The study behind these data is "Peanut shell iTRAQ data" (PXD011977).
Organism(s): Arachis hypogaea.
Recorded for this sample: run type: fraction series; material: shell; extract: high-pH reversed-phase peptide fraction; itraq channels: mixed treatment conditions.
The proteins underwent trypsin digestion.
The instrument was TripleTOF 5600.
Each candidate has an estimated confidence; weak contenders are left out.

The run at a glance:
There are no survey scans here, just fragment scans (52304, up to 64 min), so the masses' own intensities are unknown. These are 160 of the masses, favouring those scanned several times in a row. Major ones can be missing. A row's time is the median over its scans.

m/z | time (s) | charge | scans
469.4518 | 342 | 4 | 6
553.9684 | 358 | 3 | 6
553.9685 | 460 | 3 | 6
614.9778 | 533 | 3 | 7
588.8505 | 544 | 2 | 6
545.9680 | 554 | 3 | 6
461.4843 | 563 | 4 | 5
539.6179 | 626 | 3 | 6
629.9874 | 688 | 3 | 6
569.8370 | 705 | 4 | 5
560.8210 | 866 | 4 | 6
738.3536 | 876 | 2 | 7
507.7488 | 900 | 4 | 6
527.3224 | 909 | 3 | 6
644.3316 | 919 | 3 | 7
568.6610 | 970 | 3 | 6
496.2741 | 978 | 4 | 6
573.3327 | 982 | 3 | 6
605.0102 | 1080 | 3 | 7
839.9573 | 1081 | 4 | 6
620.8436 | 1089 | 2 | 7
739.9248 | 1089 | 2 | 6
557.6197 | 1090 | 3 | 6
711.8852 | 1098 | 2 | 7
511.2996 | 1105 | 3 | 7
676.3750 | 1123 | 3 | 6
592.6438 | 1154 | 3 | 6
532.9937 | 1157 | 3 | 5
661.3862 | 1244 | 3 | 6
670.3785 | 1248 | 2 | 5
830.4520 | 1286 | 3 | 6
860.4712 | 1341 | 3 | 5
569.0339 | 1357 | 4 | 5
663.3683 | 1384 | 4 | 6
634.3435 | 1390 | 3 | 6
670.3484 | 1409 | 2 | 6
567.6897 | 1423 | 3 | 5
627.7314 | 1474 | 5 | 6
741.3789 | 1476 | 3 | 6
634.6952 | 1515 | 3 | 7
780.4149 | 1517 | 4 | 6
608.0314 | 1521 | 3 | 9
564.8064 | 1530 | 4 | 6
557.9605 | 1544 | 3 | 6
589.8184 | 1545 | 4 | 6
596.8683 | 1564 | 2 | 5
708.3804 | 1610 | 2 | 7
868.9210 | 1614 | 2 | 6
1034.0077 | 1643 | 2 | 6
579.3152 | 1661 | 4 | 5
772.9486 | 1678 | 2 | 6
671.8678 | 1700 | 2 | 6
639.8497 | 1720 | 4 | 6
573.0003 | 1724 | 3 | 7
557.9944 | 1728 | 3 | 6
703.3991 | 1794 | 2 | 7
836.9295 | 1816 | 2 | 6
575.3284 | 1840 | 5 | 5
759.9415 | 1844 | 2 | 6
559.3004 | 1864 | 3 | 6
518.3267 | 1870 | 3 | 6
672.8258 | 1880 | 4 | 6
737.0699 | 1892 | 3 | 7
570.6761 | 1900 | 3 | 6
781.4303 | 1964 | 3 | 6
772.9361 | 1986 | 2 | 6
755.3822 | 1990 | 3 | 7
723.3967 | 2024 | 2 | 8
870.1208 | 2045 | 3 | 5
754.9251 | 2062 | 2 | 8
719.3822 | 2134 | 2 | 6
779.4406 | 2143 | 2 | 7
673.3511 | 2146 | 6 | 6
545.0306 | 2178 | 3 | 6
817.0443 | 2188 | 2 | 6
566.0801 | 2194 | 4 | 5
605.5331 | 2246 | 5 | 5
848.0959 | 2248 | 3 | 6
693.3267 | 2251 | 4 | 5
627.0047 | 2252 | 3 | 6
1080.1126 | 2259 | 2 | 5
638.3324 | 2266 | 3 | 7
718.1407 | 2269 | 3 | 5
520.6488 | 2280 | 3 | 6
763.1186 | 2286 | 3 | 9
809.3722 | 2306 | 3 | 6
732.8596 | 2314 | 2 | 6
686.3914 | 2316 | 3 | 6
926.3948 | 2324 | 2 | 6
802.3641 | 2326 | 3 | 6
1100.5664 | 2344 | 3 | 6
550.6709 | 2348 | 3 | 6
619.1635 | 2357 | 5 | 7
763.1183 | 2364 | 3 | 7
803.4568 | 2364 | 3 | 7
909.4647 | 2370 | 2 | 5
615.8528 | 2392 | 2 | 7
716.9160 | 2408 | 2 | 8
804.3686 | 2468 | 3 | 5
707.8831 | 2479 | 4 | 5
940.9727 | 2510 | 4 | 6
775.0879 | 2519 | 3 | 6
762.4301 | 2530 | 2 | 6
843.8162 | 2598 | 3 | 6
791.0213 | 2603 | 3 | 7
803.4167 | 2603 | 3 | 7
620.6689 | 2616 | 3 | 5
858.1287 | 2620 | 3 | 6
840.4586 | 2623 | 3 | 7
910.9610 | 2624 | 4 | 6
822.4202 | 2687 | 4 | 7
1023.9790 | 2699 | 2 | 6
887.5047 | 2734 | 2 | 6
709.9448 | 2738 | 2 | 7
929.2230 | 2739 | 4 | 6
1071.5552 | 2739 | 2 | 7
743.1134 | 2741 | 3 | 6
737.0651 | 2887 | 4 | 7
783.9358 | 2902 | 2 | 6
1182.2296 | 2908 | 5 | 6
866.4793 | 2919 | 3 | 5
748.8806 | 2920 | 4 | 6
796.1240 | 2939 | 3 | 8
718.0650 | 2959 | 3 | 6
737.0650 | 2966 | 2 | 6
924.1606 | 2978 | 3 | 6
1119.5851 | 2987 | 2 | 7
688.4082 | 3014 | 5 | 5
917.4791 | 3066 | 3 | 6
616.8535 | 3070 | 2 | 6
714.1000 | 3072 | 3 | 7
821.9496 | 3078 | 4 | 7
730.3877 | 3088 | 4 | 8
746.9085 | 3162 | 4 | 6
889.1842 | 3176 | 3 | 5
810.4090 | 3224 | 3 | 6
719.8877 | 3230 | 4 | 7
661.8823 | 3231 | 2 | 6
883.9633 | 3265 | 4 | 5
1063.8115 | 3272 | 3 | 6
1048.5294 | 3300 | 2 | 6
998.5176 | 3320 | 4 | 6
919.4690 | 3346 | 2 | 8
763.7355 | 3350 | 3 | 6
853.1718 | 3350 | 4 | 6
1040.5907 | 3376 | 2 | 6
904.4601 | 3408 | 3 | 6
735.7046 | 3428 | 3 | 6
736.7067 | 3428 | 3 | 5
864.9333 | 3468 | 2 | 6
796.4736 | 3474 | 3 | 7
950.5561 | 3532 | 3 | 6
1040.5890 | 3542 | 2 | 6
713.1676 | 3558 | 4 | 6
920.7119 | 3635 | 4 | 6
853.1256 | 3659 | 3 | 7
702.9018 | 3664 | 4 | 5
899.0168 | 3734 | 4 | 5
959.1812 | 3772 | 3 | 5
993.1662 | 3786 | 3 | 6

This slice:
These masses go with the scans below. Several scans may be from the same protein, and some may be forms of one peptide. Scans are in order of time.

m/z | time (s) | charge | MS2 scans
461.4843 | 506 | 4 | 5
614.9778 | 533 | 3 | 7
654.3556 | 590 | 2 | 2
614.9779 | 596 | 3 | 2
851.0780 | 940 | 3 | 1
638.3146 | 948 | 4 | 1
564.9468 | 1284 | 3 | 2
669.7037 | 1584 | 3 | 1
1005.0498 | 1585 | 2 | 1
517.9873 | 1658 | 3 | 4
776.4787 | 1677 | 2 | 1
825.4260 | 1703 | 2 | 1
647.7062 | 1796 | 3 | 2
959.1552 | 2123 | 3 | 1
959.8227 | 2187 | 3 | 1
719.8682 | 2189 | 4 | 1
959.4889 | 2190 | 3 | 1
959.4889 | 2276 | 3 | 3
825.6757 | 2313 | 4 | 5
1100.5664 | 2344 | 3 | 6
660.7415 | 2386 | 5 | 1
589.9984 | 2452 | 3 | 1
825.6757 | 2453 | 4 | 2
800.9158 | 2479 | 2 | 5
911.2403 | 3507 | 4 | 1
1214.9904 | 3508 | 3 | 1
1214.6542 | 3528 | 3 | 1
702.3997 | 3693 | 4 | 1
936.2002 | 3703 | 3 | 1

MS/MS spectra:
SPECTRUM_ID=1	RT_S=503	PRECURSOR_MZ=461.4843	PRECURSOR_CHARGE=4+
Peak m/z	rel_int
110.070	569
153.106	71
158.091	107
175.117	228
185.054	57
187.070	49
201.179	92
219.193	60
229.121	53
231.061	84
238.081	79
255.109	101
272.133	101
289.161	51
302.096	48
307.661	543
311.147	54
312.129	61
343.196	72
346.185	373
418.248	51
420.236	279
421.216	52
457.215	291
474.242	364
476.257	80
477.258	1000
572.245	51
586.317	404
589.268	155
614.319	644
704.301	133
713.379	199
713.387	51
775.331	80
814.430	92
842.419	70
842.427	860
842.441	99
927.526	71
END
Putative peptide: (+304.21)-N(+0.98)GHVEIIAN(+0.98)DQGNR
Conf.: 0.99
Peak assignments: 175.117: y(1); 289.161: y(2); 346.185: y(3); 474.242: y(4); 589.268: y(5); 704.301: y(6); 775.331: y(7); 420.236: b(1); 477.258: b(2); 614.319: b(3); 307.661: b(3)(2+); 713.387: b(4); 842.427: b(5); 158.091: y(1)-NH3; 272.133: y(2)-NH3; 457.215: y(4)-NH3; 572.245: y(5)-NH3; 586.317: a(3); 814.430: a(5); 187.070: internal-AN(+0.98); 231.061: internal-N(+0.98)D; 302.096: internal-AN(+0.98)D; 110.070: imm H

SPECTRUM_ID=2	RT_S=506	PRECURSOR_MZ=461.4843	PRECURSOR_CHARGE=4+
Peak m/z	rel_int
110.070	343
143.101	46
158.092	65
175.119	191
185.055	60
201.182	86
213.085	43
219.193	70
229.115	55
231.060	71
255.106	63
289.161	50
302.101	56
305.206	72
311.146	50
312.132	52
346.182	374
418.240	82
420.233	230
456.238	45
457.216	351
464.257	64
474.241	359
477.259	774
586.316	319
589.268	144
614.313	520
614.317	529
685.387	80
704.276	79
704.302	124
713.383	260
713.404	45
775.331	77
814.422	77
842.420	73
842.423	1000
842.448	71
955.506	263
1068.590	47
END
Same precursor as scan 1 and at about the same time. Shared peaks include scan 1's b(5), y(1), y(2), y(3), y(4), y(5), y(6) and y(7).
Putative peptide: (+304.21)-N(+0.98)GHVEIIAN(+0.98)DQGNR
Conf.: 0.99
Peak assignments: 175.119: y(1); 289.161: y(2); 346.182: y(3); 474.241: y(4); 589.268: y(5); 704.302: y(6); 775.331: y(7); 420.233: b(1); 477.259: b(2); 614.317: b(3); 713.383: b(4); 842.423: b(5); 955.506: b(6); 1068.590: b(7); 158.092: y(1)-NH3; 457.216: y(4)-NH3; 229.115: y(4)-NH3(2+); 586.316: a(3); 685.387: a(4); 231.060: internal-N(+0.98)D; 110.070: imm H

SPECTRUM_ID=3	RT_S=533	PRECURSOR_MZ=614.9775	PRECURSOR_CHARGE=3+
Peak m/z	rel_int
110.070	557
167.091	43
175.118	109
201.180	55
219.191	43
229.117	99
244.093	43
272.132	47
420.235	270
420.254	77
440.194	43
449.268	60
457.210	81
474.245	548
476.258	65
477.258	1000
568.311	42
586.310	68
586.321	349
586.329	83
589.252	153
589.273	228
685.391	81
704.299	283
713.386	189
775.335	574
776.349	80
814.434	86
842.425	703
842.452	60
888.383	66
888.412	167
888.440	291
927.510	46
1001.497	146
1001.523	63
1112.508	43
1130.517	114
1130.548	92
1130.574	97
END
Same neutral mass as scan 1, in a different charge state. Recurring here: that scan's b(2), b(4), b(5), y(1), y(4), y(5), y(6) and y(7).
Putative peptide: (+304.21)-N(+0.98)GHVEIIAN(+0.98)DQGNR
Conf.: 0.99
Peak assignments: 175.118: y(1); 474.245: y(4); 589.273: y(5); 704.299: y(6); 775.335: y(7); 888.412: y(8); 1001.497: y(9); 1130.548: y(10); 420.235: b(1); 477.258: b(2); 713.386: b(4); 842.425: b(5); 272.132: y(2)-NH3; 457.210: y(4)-NH3; 449.268: a(2); 586.321: a(3); 685.391: a(4); 814.434: a(5); 229.117: internal-VE; 244.093: internal-DQ; 110.070: imm H

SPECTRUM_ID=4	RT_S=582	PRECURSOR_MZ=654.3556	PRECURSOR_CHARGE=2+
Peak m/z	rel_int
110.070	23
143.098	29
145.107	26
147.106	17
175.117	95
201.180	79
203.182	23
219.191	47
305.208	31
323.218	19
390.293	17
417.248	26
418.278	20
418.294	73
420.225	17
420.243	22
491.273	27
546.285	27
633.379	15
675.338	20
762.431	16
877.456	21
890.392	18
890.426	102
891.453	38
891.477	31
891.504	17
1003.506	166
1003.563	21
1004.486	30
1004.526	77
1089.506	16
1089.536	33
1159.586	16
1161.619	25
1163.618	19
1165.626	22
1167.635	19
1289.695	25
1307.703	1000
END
Putative peptide: (+304.21)-LSQEEIER
Conf.: 0.50
Competing matches: (+304.21)-LSQEELER (0.50)
Peak assignments (top candidate): 175.117: y(1); 417.248: y(3); 546.285: y(4); 675.338: y(5); 890.426: y(7); 418.294: b(1); 633.379: b(3); 762.431: b(4); 891.477: b(5)

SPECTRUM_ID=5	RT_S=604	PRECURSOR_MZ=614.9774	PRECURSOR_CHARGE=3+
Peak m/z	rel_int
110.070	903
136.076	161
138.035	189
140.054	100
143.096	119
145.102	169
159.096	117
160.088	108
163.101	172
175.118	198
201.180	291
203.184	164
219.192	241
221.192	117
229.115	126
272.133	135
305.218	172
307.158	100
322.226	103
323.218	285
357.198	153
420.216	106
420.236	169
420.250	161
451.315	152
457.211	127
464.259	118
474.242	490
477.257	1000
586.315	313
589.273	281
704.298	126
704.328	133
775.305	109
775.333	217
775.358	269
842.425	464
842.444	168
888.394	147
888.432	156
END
Same precursor as scan 3. Shared peaks include scan 3's b(2), b(5), y(1), y(4), y(5), y(6), y(7) and y(8).
Putative peptide: (+304.21)-N(+0.98)GHVEIIAN(+0.98)DQGNR
Conf.: 0.99
Peak assignments: 175.118: y(1); 474.242: y(4); 589.273: y(5); 704.298: y(6); 775.333: y(7); 888.432: y(8); 420.236: b(1); 477.257: b(2); 357.198: b(4)(2+); 842.425: b(5); 272.133: y(2)-NH3; 457.211: y(4)-NH3; 229.115: y(4)-NH3(2+); 586.315: a(3); 110.070: imm H

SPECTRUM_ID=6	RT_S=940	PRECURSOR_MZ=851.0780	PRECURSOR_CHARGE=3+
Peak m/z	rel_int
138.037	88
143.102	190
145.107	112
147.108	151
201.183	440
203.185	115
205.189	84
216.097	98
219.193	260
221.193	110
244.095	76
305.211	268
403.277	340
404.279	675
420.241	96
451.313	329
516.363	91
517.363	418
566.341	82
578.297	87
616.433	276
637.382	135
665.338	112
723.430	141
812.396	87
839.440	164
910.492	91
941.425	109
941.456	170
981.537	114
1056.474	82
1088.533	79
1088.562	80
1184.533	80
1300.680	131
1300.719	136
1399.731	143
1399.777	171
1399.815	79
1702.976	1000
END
Putative peptide: (+304.21)-DSASFEN(+0.98)QLSQEASDADK(+304.21)
Conf.: 0.98
Peak assignments: 451.313: y(1); 566.341: y(2); 637.382: y(3); 839.440: y(5); 910.492: y(6); 420.241: b(1); 578.297: b(3); 665.338: b(4); 812.396: b(5); 941.456: b(6); 1056.474: b(7); 1184.533: b(8); 305.211: tag ion

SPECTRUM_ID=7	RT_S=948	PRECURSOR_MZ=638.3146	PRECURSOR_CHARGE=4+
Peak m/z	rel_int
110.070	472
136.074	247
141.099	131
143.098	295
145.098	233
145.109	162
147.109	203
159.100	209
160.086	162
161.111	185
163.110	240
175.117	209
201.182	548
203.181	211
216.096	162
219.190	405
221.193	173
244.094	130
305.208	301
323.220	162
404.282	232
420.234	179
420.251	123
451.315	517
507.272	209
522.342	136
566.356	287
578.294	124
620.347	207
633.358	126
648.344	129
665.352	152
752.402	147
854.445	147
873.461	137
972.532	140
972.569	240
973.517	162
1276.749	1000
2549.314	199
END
Compared with scan 6, this peptide measures about 0.98 Da lighter. Recurring here: that scan's b(1), b(4) and y(1).
Putative peptide: (+304.21)-DSASFENQLSQEASDADK(+304.21)
Conf.: 0.90
Peak assignments: 451.315: y(1); 566.356: y(2); 752.402: y(4); 420.234: b(1); 507.272: b(2); 665.352: b(4); 620.347: y(3)-NH3

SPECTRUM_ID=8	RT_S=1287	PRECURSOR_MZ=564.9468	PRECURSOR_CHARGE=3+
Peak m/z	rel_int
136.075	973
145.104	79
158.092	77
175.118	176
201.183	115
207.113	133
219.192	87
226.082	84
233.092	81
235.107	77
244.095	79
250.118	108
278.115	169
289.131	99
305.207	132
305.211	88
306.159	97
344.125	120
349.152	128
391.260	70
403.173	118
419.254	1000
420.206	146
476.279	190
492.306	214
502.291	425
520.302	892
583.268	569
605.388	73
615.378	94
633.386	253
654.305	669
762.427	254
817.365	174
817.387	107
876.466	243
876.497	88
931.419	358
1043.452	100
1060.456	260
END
Putative peptide: (+304.21)-NNLENFAYNMR as its M+3 isotope
Conf.: 0.45
Competing matches: (+304.21)-NN(+0.98)LENFAYNMR as its M+2 isotope (0.30); (+304.21)-NNLEN(+0.98)FAYNMR as its M+2 isotope (0.20)
Peak assignments (top candidate): 175.118: y(1); 306.159: y(2); 420.206: y(3); 583.268: y(4); 654.305: y(5); 419.254: b(1); 158.092: y(1)-NH3; 289.131: y(2)-NH3; 403.173: y(3)-NH3; 391.260: a(1); 207.113: internal-AY-CO; 226.082: internal-EN-H2O; 235.107: internal-AY; 244.095: internal-EN; 250.118: internal-YN-CO; 278.115: internal-YN; 349.152: internal-AYN; 136.075: imm Y; 305.211: tag ion

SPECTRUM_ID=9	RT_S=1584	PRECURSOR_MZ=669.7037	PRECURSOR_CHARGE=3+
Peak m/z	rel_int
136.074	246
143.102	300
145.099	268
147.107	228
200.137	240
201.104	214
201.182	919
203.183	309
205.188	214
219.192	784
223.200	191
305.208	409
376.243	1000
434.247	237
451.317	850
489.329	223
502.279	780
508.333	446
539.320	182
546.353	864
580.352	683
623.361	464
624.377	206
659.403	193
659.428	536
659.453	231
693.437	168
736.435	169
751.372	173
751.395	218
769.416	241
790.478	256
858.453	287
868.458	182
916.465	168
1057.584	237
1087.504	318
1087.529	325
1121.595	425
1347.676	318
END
Putative peptide: (+304.21)-AYETFGNINIEK(+304.21)
Conf.: 0.99
Peak assignments: 451.317: y(1); 580.352: y(2); 693.437: y(3); 376.243: b(1); 539.320: b(2); 769.416: b(4); 916.465: b(5); 1087.529: b(7); 751.395: b(4)-H2O; 136.074: imm Y; 305.208: tag ion

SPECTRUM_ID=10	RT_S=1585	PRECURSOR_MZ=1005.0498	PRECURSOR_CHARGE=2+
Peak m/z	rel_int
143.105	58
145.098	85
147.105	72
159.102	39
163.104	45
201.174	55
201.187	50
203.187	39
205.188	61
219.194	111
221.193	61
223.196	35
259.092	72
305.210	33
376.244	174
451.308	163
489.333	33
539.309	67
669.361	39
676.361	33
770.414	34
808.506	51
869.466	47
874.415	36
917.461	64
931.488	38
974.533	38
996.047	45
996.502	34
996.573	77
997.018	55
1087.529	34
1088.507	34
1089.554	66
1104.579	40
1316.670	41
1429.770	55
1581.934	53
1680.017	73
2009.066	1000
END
Putative peptide: (+304.21)-AYETFGNINIEK(+304.21) as its M+2 isotope
Conf.: 0.25
Peak assignments: 376.244: b(1); 539.309: b(2); 1087.529: b(7)

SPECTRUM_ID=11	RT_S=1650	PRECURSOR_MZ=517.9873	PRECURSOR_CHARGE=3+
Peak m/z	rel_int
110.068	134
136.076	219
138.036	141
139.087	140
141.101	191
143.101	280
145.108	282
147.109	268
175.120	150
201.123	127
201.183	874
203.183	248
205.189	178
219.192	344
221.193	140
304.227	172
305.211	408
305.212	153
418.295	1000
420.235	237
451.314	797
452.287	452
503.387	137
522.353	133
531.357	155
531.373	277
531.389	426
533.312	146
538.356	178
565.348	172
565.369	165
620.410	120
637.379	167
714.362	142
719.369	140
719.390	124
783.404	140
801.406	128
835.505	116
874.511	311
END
Putative peptide: (+304.21)-LLLDDLNK(+304.21)
Conf.: 0.98
Peak assignments: 451.314: y(1); 565.369: y(2); 418.295: b(1); 531.373: b(2); 874.511: b(5); 503.387: a(2); 305.211: tag ion

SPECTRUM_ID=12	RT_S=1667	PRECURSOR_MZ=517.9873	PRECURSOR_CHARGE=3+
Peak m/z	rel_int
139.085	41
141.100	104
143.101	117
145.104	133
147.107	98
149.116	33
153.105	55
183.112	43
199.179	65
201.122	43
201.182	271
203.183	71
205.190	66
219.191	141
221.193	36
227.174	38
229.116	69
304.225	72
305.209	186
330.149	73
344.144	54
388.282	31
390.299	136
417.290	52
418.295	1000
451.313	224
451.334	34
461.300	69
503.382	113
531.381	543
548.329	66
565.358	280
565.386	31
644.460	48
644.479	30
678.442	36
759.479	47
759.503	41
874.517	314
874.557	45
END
The same precursor as scan 11 and at about the same time. Recurring here: that scan's b(1), b(2), b(5), y(1) and y(2).
Putative peptide: (+304.21)-LLLDDLNK(+304.21)
Conf.: 0.99
Peak assignments: 451.313: y(1); 565.358: y(2); 678.442: y(3); 418.295: b(1); 531.381: b(2); 644.460: b(3); 759.503: b(4); 874.517: b(5); 548.329: y(2)-NH3; 390.299: a(1); 503.382: a(2); 199.179: internal-LL-CO; 201.122: internal-LD-CO; 227.174: internal-LL; 229.116: internal-LD; 344.144: internal-LDD; 305.209: tag ion

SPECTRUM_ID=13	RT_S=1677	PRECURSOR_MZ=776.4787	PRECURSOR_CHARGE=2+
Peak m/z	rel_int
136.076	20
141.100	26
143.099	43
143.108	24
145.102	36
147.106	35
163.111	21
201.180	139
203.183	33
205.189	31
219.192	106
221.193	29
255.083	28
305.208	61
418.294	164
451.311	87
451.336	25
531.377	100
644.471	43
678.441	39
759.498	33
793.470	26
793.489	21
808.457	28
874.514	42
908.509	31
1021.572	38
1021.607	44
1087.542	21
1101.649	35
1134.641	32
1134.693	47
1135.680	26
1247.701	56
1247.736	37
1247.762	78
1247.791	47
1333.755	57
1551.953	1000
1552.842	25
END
Same neutral mass as scan 11, in a different charge state and at about the same time. Shared peaks include that scan's b(1), b(2), b(5) and y(1).
Putative peptide: (+304.21)-LLLDDLNK(+304.21)
Conf.: 0.99
Peak assignments: 451.311: y(1); 678.441: y(3); 793.470: y(4); 908.509: y(5); 1021.572: y(6); 1134.641: y(7); 418.294: b(1); 531.377: b(2); 644.471: b(3); 759.498: b(4); 874.514: b(5); 1101.649: b(7); 1551.953: prec

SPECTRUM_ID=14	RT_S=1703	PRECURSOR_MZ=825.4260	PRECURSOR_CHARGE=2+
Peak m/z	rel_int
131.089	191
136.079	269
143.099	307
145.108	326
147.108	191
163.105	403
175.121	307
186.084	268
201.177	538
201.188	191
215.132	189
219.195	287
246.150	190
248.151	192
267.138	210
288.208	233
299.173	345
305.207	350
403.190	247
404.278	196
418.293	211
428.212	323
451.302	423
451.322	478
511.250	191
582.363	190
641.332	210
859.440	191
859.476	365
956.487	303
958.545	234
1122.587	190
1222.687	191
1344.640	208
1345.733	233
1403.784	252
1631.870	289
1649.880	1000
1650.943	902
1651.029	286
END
Putative peptide: NALETYVYNMK(+304.21)
Conf.: 0.99
Peak assignments: 451.322: y(1); 582.363: y(2); 859.476: y(4); 958.545: y(5); 186.084: b(2); 299.173: b(3); 428.212: b(4); 511.250: b(5)-H2O; 136.079: imm Y

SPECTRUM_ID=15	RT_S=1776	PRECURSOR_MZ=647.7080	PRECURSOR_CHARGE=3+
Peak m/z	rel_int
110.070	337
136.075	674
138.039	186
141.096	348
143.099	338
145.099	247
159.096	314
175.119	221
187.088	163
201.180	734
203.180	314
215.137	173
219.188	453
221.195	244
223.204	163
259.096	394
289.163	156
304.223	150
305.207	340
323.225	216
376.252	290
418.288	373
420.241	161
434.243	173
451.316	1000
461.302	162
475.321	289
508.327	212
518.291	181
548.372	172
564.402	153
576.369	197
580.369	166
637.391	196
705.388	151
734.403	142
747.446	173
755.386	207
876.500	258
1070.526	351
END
Putative peptide: not identified

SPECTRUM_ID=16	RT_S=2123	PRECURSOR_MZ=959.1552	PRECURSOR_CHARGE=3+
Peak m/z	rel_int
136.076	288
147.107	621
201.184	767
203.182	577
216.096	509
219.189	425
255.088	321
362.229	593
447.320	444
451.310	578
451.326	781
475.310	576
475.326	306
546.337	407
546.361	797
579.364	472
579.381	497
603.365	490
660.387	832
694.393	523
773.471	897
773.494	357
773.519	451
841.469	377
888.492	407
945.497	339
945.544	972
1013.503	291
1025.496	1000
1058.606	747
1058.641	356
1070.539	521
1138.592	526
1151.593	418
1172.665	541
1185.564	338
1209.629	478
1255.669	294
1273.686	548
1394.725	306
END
Putative peptide: (+304.21)-GLAGGLNGLNTSSMIDGGDFDGAK(+304.21)
Conf.: 0.99
Peak assignments: 451.326: y(1); 579.381: y(3); 694.393: y(4); 841.469: y(5); 1013.503: y(7); 1070.539: y(8); 1185.564: y(9); 362.229: b(1); 475.310: b(2); 546.361: b(3); 603.365: b(4); 660.387: b(5); 773.471: b(6); 1255.669: b(11)-NH3; 447.320: a(2)

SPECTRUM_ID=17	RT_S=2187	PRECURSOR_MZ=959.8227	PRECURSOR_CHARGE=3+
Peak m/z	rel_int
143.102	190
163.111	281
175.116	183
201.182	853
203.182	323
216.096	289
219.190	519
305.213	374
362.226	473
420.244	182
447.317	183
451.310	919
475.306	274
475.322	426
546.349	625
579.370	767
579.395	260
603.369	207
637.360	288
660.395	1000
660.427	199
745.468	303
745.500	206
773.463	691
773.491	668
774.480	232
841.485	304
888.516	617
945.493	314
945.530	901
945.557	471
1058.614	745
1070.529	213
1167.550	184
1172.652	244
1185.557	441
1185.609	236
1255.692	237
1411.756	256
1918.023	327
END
Putative peptide: (+304.21)-GLAGGLN(+0.98)GLNTSSMIDGGDFDGAK(+304.21) as its M+1 isotope
Conf.: 0.90
Peak assignments: 451.310: y(1); 579.370: y(3); 841.485: y(5); 1070.529: y(8); 1185.557: y(9); 362.226: b(1); 475.322: b(2); 546.349: b(3); 603.369: b(4); 660.395: b(5); 773.491: b(6); 888.516: b(7); 945.530: b(8); 1058.614: b(9); 1172.652: b(10); 1167.550: y(9)-H2O; 1255.692: b(11)-H2O; 447.317: a(2); 216.096: internal-NT; 305.213: tag ion

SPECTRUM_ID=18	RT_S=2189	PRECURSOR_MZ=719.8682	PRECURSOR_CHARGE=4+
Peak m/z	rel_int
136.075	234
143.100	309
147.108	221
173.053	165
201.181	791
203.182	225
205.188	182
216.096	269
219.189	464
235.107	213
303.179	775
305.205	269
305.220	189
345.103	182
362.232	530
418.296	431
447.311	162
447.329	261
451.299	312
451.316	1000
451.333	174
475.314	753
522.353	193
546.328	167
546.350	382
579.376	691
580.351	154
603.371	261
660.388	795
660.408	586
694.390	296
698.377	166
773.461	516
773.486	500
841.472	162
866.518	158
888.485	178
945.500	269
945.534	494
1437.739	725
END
Relative to scan 16, this peptide measures about 1.00 Da heavier. Recurring here: that scan's b(2), b(3), b(4), b(6), y(1), y(3), y(4) and y(5).
Putative peptide: (+304.21)-GLAGGLN(+0.98)GLNTSSMIDGGDFDGAK(+304.21)
Conf.: 0.90
Peak assignments: 451.316: y(1); 522.353: y(2); 579.376: y(3); 694.390: y(4); 841.472: y(5); 362.232: b(1); 475.314: b(2); 546.350: b(3); 603.371: b(4); 660.408: b(5); 773.486: b(6); 945.534: b(8); 447.329: a(2); 173.053: internal-N(+0.98)G; 216.096: internal-NT; 345.103: internal-DGGD

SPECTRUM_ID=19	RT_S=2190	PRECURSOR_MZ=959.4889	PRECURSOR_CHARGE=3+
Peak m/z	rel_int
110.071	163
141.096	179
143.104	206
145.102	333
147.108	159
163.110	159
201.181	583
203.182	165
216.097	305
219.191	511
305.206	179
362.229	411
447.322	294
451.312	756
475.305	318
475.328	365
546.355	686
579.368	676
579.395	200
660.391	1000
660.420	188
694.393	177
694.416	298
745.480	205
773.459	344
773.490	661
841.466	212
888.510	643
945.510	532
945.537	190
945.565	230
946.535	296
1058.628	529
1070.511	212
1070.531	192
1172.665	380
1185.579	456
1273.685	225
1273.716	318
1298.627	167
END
Same neutral mass as scan 18, at another charge and at about the same time. Recurring here: that scan's b(1), b(3), b(6), b(8), y(1), y(3), y(4) and y(5).
Putative peptide: (+304.21)-GLAGGLN(+0.98)GLNTSSMIDGGDFDGAK(+304.21)
Conf.: 0.99
Peak assignments: 451.312: y(1); 579.368: y(3); 694.393: y(4); 841.466: y(5); 1070.531: y(8); 1185.579: y(9); 1298.627: y(10); 362.229: b(1); 546.355: b(3); 660.391: b(5); 773.490: b(6); 888.510: b(7); 945.537: b(8); 1058.628: b(9); 1172.665: b(10); 1273.716: b(11); 447.322: a(2); 745.480: a(6); 216.097: internal-NT

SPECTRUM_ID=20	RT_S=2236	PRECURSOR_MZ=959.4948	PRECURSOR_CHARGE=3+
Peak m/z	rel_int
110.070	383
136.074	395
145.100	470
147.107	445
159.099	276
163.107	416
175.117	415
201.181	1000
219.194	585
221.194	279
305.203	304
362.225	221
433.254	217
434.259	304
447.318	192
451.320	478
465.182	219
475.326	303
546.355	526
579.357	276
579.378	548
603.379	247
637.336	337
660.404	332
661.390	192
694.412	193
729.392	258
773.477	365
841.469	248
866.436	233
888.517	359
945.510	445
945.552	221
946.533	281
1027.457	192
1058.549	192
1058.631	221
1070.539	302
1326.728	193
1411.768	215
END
The same precursor as scan 19. Shared peaks include that scan's b(5), b(6), b(7), b(9), y(1), y(3), y(5) and y(8).
Putative peptide: (+304.21)-GLAGGLN(+0.98)GLNTSSMIDGGDFDGAK(+304.21)
Conf.: 0.90
Peak assignments: 451.320: y(1); 579.378: y(3); 694.412: y(4); 841.469: y(5); 1070.539: y(8); 475.326: b(2); 546.355: b(3); 603.379: b(4); 660.404: b(5); 773.477: b(6); 888.517: b(7); 1058.631: b(9); 447.318: a(2)

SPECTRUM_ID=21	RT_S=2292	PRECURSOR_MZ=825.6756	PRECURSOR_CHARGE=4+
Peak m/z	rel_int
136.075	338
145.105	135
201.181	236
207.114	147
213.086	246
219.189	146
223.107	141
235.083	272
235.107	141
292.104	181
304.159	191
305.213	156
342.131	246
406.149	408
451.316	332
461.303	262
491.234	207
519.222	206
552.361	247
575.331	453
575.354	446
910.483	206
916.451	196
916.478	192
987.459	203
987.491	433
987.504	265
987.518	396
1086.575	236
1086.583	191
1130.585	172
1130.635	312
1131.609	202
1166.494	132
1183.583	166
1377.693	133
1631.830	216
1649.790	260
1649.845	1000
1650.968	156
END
Putative peptide: (+304.21)-GVNPDEAVAYGAAVQGSILSGEGGDETK(+304.21)
Conf.: 0.90
Peak assignments: 451.316: y(1); 552.361: y(2); 910.483: y(6); 1183.583: y(9); 461.303: b(2); 575.354: b(3); 916.478: b(6); 987.504: b(7); 1086.575: b(8); 1377.693: b(11); 342.131: internal-PDE; 136.075: imm Y; 305.213: tag ion

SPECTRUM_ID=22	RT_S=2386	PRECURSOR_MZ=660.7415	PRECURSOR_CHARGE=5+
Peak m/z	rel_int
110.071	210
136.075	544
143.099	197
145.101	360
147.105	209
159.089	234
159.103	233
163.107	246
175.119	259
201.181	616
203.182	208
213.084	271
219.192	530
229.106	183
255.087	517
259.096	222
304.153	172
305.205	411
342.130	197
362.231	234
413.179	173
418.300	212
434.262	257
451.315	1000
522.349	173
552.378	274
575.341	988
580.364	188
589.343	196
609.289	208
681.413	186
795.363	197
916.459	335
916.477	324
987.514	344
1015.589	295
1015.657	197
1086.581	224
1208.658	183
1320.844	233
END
The same neutral mass as scan 21, in a different charge state, but 2 min later. Recurring here: that scan's b(3), b(6), b(7), b(8) and y(1).
Putative peptide: (+304.21)-GVNPDEAVAYGAAVQGSILSGEGGDETK(+304.21)
Conf.: 0.90
Peak assignments: 451.315: y(1); 681.413: y(3); 362.231: b(1); 575.341: b(3); 916.459: b(6); 987.514: b(7); 1086.581: b(8); 342.130: internal-PDE; 136.075: imm Y

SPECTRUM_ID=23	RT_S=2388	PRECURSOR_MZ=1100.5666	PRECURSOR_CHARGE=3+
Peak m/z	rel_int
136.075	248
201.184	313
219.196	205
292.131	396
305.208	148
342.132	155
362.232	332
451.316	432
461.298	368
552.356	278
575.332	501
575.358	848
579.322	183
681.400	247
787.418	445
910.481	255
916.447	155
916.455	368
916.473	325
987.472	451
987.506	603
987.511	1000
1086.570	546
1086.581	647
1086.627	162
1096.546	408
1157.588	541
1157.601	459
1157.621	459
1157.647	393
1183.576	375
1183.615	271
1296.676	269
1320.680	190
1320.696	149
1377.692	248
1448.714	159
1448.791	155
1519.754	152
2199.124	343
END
The same neutral mass as scan 21, at another charge, but 2 min later. Shared peaks include that scan's b(6), b(7), b(8), b(11), y(1), y(2), y(6) and y(9).
Putative peptide: (+304.21)-GVNPDEAVAYGAAVQGSILSGEGGDETK(+304.21)
Conf.: 0.99
Peak assignments: 451.316: y(1); 552.356: y(2); 681.400: y(3); 910.481: y(6); 1096.546: y(8); 1183.576: y(9); 1296.676: y(10); 362.232: b(1); 461.298: b(2); 787.418: b(5); 916.473: b(6); 987.506: b(7); 1086.570: b(8); 1157.601: b(9); 1320.680: b(10); 1377.692: b(11); 1448.714: b(12); 1519.754: b(13); 1183.615: y(22)-H2O(2+); 292.131: internal-AYG; 136.075: imm Y

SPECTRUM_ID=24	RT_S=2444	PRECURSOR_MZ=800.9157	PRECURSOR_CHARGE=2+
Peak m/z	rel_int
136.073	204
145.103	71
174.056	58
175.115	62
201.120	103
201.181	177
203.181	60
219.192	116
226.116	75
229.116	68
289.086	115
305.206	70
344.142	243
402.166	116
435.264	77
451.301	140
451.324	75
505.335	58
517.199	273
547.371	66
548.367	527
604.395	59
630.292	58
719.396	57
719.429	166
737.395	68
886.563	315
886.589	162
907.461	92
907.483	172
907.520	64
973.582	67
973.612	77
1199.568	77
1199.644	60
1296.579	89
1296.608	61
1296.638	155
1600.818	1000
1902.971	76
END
Putative peptide: (+304.21)-FEELNNDLFR
Conf.: 0.55
Peak assignments: 435.264: y(3); 1600.818: prec

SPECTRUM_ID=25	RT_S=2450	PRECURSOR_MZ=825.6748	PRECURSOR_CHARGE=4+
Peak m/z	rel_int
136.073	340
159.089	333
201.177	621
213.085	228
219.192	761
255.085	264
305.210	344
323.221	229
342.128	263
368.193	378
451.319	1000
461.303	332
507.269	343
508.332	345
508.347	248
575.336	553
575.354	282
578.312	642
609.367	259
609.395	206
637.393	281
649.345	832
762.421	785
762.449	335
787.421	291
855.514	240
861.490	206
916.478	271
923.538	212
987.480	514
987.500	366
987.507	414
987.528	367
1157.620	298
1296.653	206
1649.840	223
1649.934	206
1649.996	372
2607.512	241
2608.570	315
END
Same neutral mass as scan 22, at another charge. Recurring here: that scan's b(3), b(6), b(7) and y(1).
Putative peptide: (+304.21)-GVNPDEAVAYGAAVQGSILSGEGGDETK(+304.21)
Conf.: 0.90
Peak assignments: 451.319: y(1); 1296.653: y(10); 461.303: b(2); 575.354: b(3); 787.421: b(5); 916.478: b(6); 987.507: b(7); 1157.620: b(9); 342.128: internal-PDE; 136.073: imm Y

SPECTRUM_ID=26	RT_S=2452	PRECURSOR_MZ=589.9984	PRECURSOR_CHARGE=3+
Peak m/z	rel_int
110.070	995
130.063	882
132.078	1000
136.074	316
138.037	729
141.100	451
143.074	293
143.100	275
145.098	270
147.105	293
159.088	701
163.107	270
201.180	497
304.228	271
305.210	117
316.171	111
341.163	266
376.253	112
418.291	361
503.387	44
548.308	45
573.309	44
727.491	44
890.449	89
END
Putative peptide: unknown

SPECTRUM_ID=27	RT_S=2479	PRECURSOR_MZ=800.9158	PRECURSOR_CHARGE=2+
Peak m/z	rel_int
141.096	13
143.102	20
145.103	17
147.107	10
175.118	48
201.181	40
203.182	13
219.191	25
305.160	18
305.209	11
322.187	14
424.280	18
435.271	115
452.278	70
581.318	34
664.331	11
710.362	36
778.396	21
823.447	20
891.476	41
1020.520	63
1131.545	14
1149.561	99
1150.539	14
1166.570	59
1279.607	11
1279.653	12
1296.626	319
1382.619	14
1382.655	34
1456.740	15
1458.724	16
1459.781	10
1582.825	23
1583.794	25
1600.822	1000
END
Putative peptide: (+304.21)-FEELNNDLFR
Conf.: 0.99
Peak assignments: 175.118: y(1); 322.187: y(2); 435.271: y(3); 664.331: y(5); 778.396: y(6); 891.476: y(7); 1020.520: y(8); 1149.561: y(9); 452.278: b(1); 581.318: b(2); 710.362: b(3); 823.447: b(4); 1166.570: b(7); 1279.653: b(8); 305.160: y(2)-NH3; 1131.545: y(9)-H2O; 424.280: a(1); 1600.822: prec

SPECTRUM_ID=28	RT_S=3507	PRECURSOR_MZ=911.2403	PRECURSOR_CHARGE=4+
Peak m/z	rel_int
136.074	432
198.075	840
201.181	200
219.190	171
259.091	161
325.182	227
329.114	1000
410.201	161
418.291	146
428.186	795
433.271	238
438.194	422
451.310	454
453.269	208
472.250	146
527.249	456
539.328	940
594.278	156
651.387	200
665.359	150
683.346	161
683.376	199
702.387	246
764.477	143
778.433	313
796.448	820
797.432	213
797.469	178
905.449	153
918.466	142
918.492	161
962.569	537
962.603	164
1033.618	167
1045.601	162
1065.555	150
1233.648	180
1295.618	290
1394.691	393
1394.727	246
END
Putative peptide: (+304.21)-QYSLPPNEVGYPGGIFNPLNFAPTLEAK(+304.21)
Conf.: 0.90
Peak assignments: 451.310: y(1); 651.387: y(3); 764.477: y(4); 962.569: y(6); 1033.618: y(7); 1045.601: y(17)(2+); 433.271: b(1); 683.376: b(3); 796.448: b(4); 1233.648: b(8); 665.359: b(3)-H2O; 778.433: b(4)-H2O; 438.194: internal-PPNE; 136.074: imm Y

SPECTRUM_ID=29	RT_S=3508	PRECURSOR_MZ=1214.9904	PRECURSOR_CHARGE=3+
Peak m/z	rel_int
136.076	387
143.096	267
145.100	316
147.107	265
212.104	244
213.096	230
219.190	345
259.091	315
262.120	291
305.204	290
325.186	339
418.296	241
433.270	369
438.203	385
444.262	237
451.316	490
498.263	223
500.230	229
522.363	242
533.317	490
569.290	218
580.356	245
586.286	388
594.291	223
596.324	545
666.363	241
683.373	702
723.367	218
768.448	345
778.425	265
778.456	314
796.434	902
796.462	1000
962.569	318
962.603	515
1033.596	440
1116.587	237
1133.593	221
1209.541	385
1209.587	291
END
Putative peptide: (+304.21)-QYSLPPNEVGYPGGIFNPLNFAPTLEAK(+304.21) as its M+1 isotope
Conf.: 0.65
Peak assignments: 451.316: y(1); 522.363: y(2); 962.569: y(6); 433.270: b(1); 596.324: b(2); 683.373: b(3); 796.462: b(4); 778.425: b(4)-H2O; 768.448: a(4); 212.104: internal-PGG; 325.186: internal-NPL; 136.076: imm Y

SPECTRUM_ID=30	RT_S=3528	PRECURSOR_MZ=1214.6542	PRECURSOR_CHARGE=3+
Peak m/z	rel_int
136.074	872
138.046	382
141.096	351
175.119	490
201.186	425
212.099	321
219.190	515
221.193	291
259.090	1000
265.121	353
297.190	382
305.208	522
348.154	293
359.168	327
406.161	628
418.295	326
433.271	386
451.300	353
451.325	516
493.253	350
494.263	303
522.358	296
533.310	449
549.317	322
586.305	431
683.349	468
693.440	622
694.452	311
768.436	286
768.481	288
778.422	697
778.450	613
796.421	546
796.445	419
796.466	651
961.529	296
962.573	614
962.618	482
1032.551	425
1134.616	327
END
The same neutral mass as scan 28, in a different charge state and at about the same time. Shared peaks include that scan's b(1), b(4) and y(6).
Putative peptide: (+304.21)-QYSLPPNEVGYPGGIFNPLNFAPTLEAK(+304.21)
Conf.: 0.60
Peak assignments: 451.325: y(1); 522.358: y(2); 962.573: y(6); 433.271: b(1); 796.445: b(4); 778.450: b(4)-H2O; 359.168: internal-FNP; 136.074: imm Y

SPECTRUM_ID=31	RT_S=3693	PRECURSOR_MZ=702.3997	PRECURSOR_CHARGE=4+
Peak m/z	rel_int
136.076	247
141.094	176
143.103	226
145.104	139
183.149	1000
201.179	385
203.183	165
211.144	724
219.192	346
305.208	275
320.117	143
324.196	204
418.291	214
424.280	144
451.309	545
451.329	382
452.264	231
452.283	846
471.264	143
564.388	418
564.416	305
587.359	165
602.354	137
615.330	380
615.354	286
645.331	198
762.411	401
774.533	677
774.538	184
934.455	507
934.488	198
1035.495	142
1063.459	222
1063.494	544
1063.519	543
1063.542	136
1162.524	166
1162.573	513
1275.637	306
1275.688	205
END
Putative peptide: (+304.21)-FYFGDEVLPLFETGIPLLK(+304.21)
Conf.: 0.99
Peak assignments: 451.309: y(1); 774.538: y(4); 452.283: b(1); 615.354: b(2); 762.411: b(3); 934.455: b(5); 1063.494: b(6); 1162.573: b(7); 1275.637: b(8); 424.280: a(1); 587.359: a(2); 136.076: imm Y

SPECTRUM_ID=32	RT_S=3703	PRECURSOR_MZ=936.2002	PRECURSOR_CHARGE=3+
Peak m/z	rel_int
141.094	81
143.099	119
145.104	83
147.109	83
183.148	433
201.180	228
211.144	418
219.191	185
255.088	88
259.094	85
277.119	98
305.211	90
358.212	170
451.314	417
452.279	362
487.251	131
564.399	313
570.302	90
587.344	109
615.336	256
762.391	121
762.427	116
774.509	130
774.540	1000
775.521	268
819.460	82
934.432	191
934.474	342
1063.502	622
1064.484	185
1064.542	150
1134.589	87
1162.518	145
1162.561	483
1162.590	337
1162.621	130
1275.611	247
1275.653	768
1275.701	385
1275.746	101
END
The same neutral mass as scan 31, in a different charge state and at about the same time. Shared peaks include that scan's b(1), b(3), b(5), b(6), b(7), b(8), y(1) and y(4).
Putative peptide: (+304.21)-FYFGDEVLPLFETGIPLLK(+304.21)
Conf.: 0.99
Peak assignments: 451.314: y(1); 564.399: y(2); 774.540: y(4); 452.279: b(1); 615.336: b(2); 762.427: b(3); 934.474: b(5); 1063.502: b(6); 1162.561: b(7); 1275.653: b(8); 587.344: a(2); 183.148: internal-LP-CO; 211.144: internal-LP; 277.119: internal-FE; 358.212: internal-PLF; 487.251: internal-PLFE; 305.211: tag ion

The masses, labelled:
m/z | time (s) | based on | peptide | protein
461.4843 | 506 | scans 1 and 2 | (+304.21)-N(+0.98)GHVEIIAN(+0.98)DQGNR | Luminal-binding protein (A0A444ZZY1)
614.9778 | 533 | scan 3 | (+304.21)-N(+0.98)GHVEIIAN(+0.98)DQGNR | Luminal-binding protein (A0A444ZZY1)
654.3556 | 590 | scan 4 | (+304.21)-LSQEEIER (I or L uncertain) | Luminal-binding protein (A0A444ZZY1)
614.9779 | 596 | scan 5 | (+304.21)-N(+0.98)GHVEIIAN(+0.98)DQGNR | Luminal-binding protein (A0A444ZZY1)
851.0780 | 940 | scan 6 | (+304.21)-DSASFEN(+0.98)QLSQEASDADK(+304.21) | NADPH-protochlorophyllide oxidoreductase (A0A445DYV9)
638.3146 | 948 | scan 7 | (+304.21)-DSASFENQLSQEASDADK(+304.21) | NADPH-protochlorophyllide oxidoreductase (A0A445DYV9)
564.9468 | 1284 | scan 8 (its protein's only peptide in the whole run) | (+304.21)-NNLENFAYNMR as its M+3 isotope (uncertain) | HSP71.8 (rests on one peptide)
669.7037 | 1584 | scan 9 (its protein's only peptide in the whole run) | (+304.21)-AYETFGNINIEK(+304.21) | Glutathione S-transferase (A0A445CHF7) (rests on one peptide)
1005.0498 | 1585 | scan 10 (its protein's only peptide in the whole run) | (+304.21)-AYETFGNINIEK(+304.21) as its M+2 isotope (only a guess) | Glutathione S-transferase (A0A445CHF7), if the peptide is right (rests on one peptide)
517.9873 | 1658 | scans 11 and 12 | (+304.21)-LLLDDLNK(+304.21) | NADPH-protochlorophyllide oxidoreductase (A0A445DYV9)
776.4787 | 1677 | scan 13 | (+304.21)-LLLDDLNK(+304.21) | NADPH-protochlorophyllide oxidoreductase (A0A445DYV9)
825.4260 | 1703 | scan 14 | NALETYVYNMK(+304.21) | Luminal-binding protein (A0A444ZZY1)
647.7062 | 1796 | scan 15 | no label | -
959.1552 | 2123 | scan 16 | (+304.21)-GLAGGLNGLNTSSMIDGGDFDGAK(+304.21) | NADPH-protochlorophyllide oxidoreductase (A0A445DYV9)
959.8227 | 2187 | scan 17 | (+304.21)-GLAGGLN(+0.98)GLNTSSMIDGGDFDGAK(+304.21) as its M+1 isotope | NADPH-protochlorophyllide oxidoreductase (A0A445DYV9)
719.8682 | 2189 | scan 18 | (+304.21)-GLAGGLN(+0.98)GLNTSSMIDGGDFDGAK(+304.21) | NADPH-protochlorophyllide oxidoreductase (A0A445DYV9)
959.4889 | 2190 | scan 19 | (+304.21)-GLAGGLN(+0.98)GLNTSSMIDGGDFDGAK(+304.21) | NADPH-protochlorophyllide oxidoreductase (A0A445DYV9)
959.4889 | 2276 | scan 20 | (+304.21)-GLAGGLN(+0.98)GLNTSSMIDGGDFDGAK(+304.21) | NADPH-protochlorophyllide oxidoreductase (A0A445DYV9)
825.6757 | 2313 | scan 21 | (+304.21)-GVNPDEAVAYGAAVQGSILSGEGGDETK(+304.21) | Luminal-binding protein (A0A444ZZY1)
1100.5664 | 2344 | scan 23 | (+304.21)-GVNPDEAVAYGAAVQGSILSGEGGDETK(+304.21) | Luminal-binding protein (A0A444ZZY1)
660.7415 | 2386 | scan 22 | (+304.21)-GVNPDEAVAYGAAVQGSILSGEGGDETK(+304.21) | Luminal-binding protein (A0A444ZZY1)
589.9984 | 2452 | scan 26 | no label | -
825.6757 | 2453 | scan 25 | (+304.21)-GVNPDEAVAYGAAVQGSILSGEGGDETK(+304.21) | Luminal-binding protein (A0A444ZZY1)
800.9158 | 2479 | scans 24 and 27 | (+304.21)-FEELNNDLFR | Luminal-binding protein (A0A444ZZY1)
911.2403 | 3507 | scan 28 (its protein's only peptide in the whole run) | (+304.21)-QYSLPPNEVGYPGGIFNPLNFAPTLEAK(+304.21) | Chlorophyll a-b binding protein, chloroplastic (A0A445AB35) (rests on one peptide)
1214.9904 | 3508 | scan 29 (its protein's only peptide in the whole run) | (+304.21)-QYSLPPNEVGYPGGIFNPLNFAPTLEAK(+304.21) as its M+1 isotope (uncertain) | Chlorophyll a-b binding protein, chloroplastic (A0A445AB35), if the peptide is right (rests on one peptide)
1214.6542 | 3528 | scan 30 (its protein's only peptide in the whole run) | (+304.21)-QYSLPPNEVGYPGGIFNPLNFAPTLEAK(+304.21) (uncertain) | Chlorophyll a-b binding protein, chloroplastic (A0A445AB35), if the peptide is right (rests on one peptide)
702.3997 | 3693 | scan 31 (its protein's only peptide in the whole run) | (+304.21)-FYFGDEVLPLFETGIPLLK(+304.21) | ribose-phosphate diphosphokinase (A0A445EVG2) (rests on one peptide)
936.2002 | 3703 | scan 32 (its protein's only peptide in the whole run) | (+304.21)-FYFGDEVLPLFETGIPLLK(+304.21) | ribose-phosphate diphosphokinase (A0A445EVG2) (rests on one peptide)

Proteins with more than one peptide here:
- Scans 1, 2, 3, 4, 5, 14, 21, 22, 23, 25 and 27: 5 peptides of Luminal-binding protein (Ahy_B03g064609, A0A444ZZY1). These scans cover residues 54-67, 333-342, 393-420, 541-548 and 571-581 of its 668 residues. Scan 24 may belong here too.
- Scans 6, 7, 11, 12, 13, 16, 17, 18, 19 and 20: 3 peptides of NADPH-protochlorophyllide oxidoreductase (Ahy_A03g014818, A0A445DYV9). These scans cover residues 206-213, 257-280 and 375-392 of its 407 residues.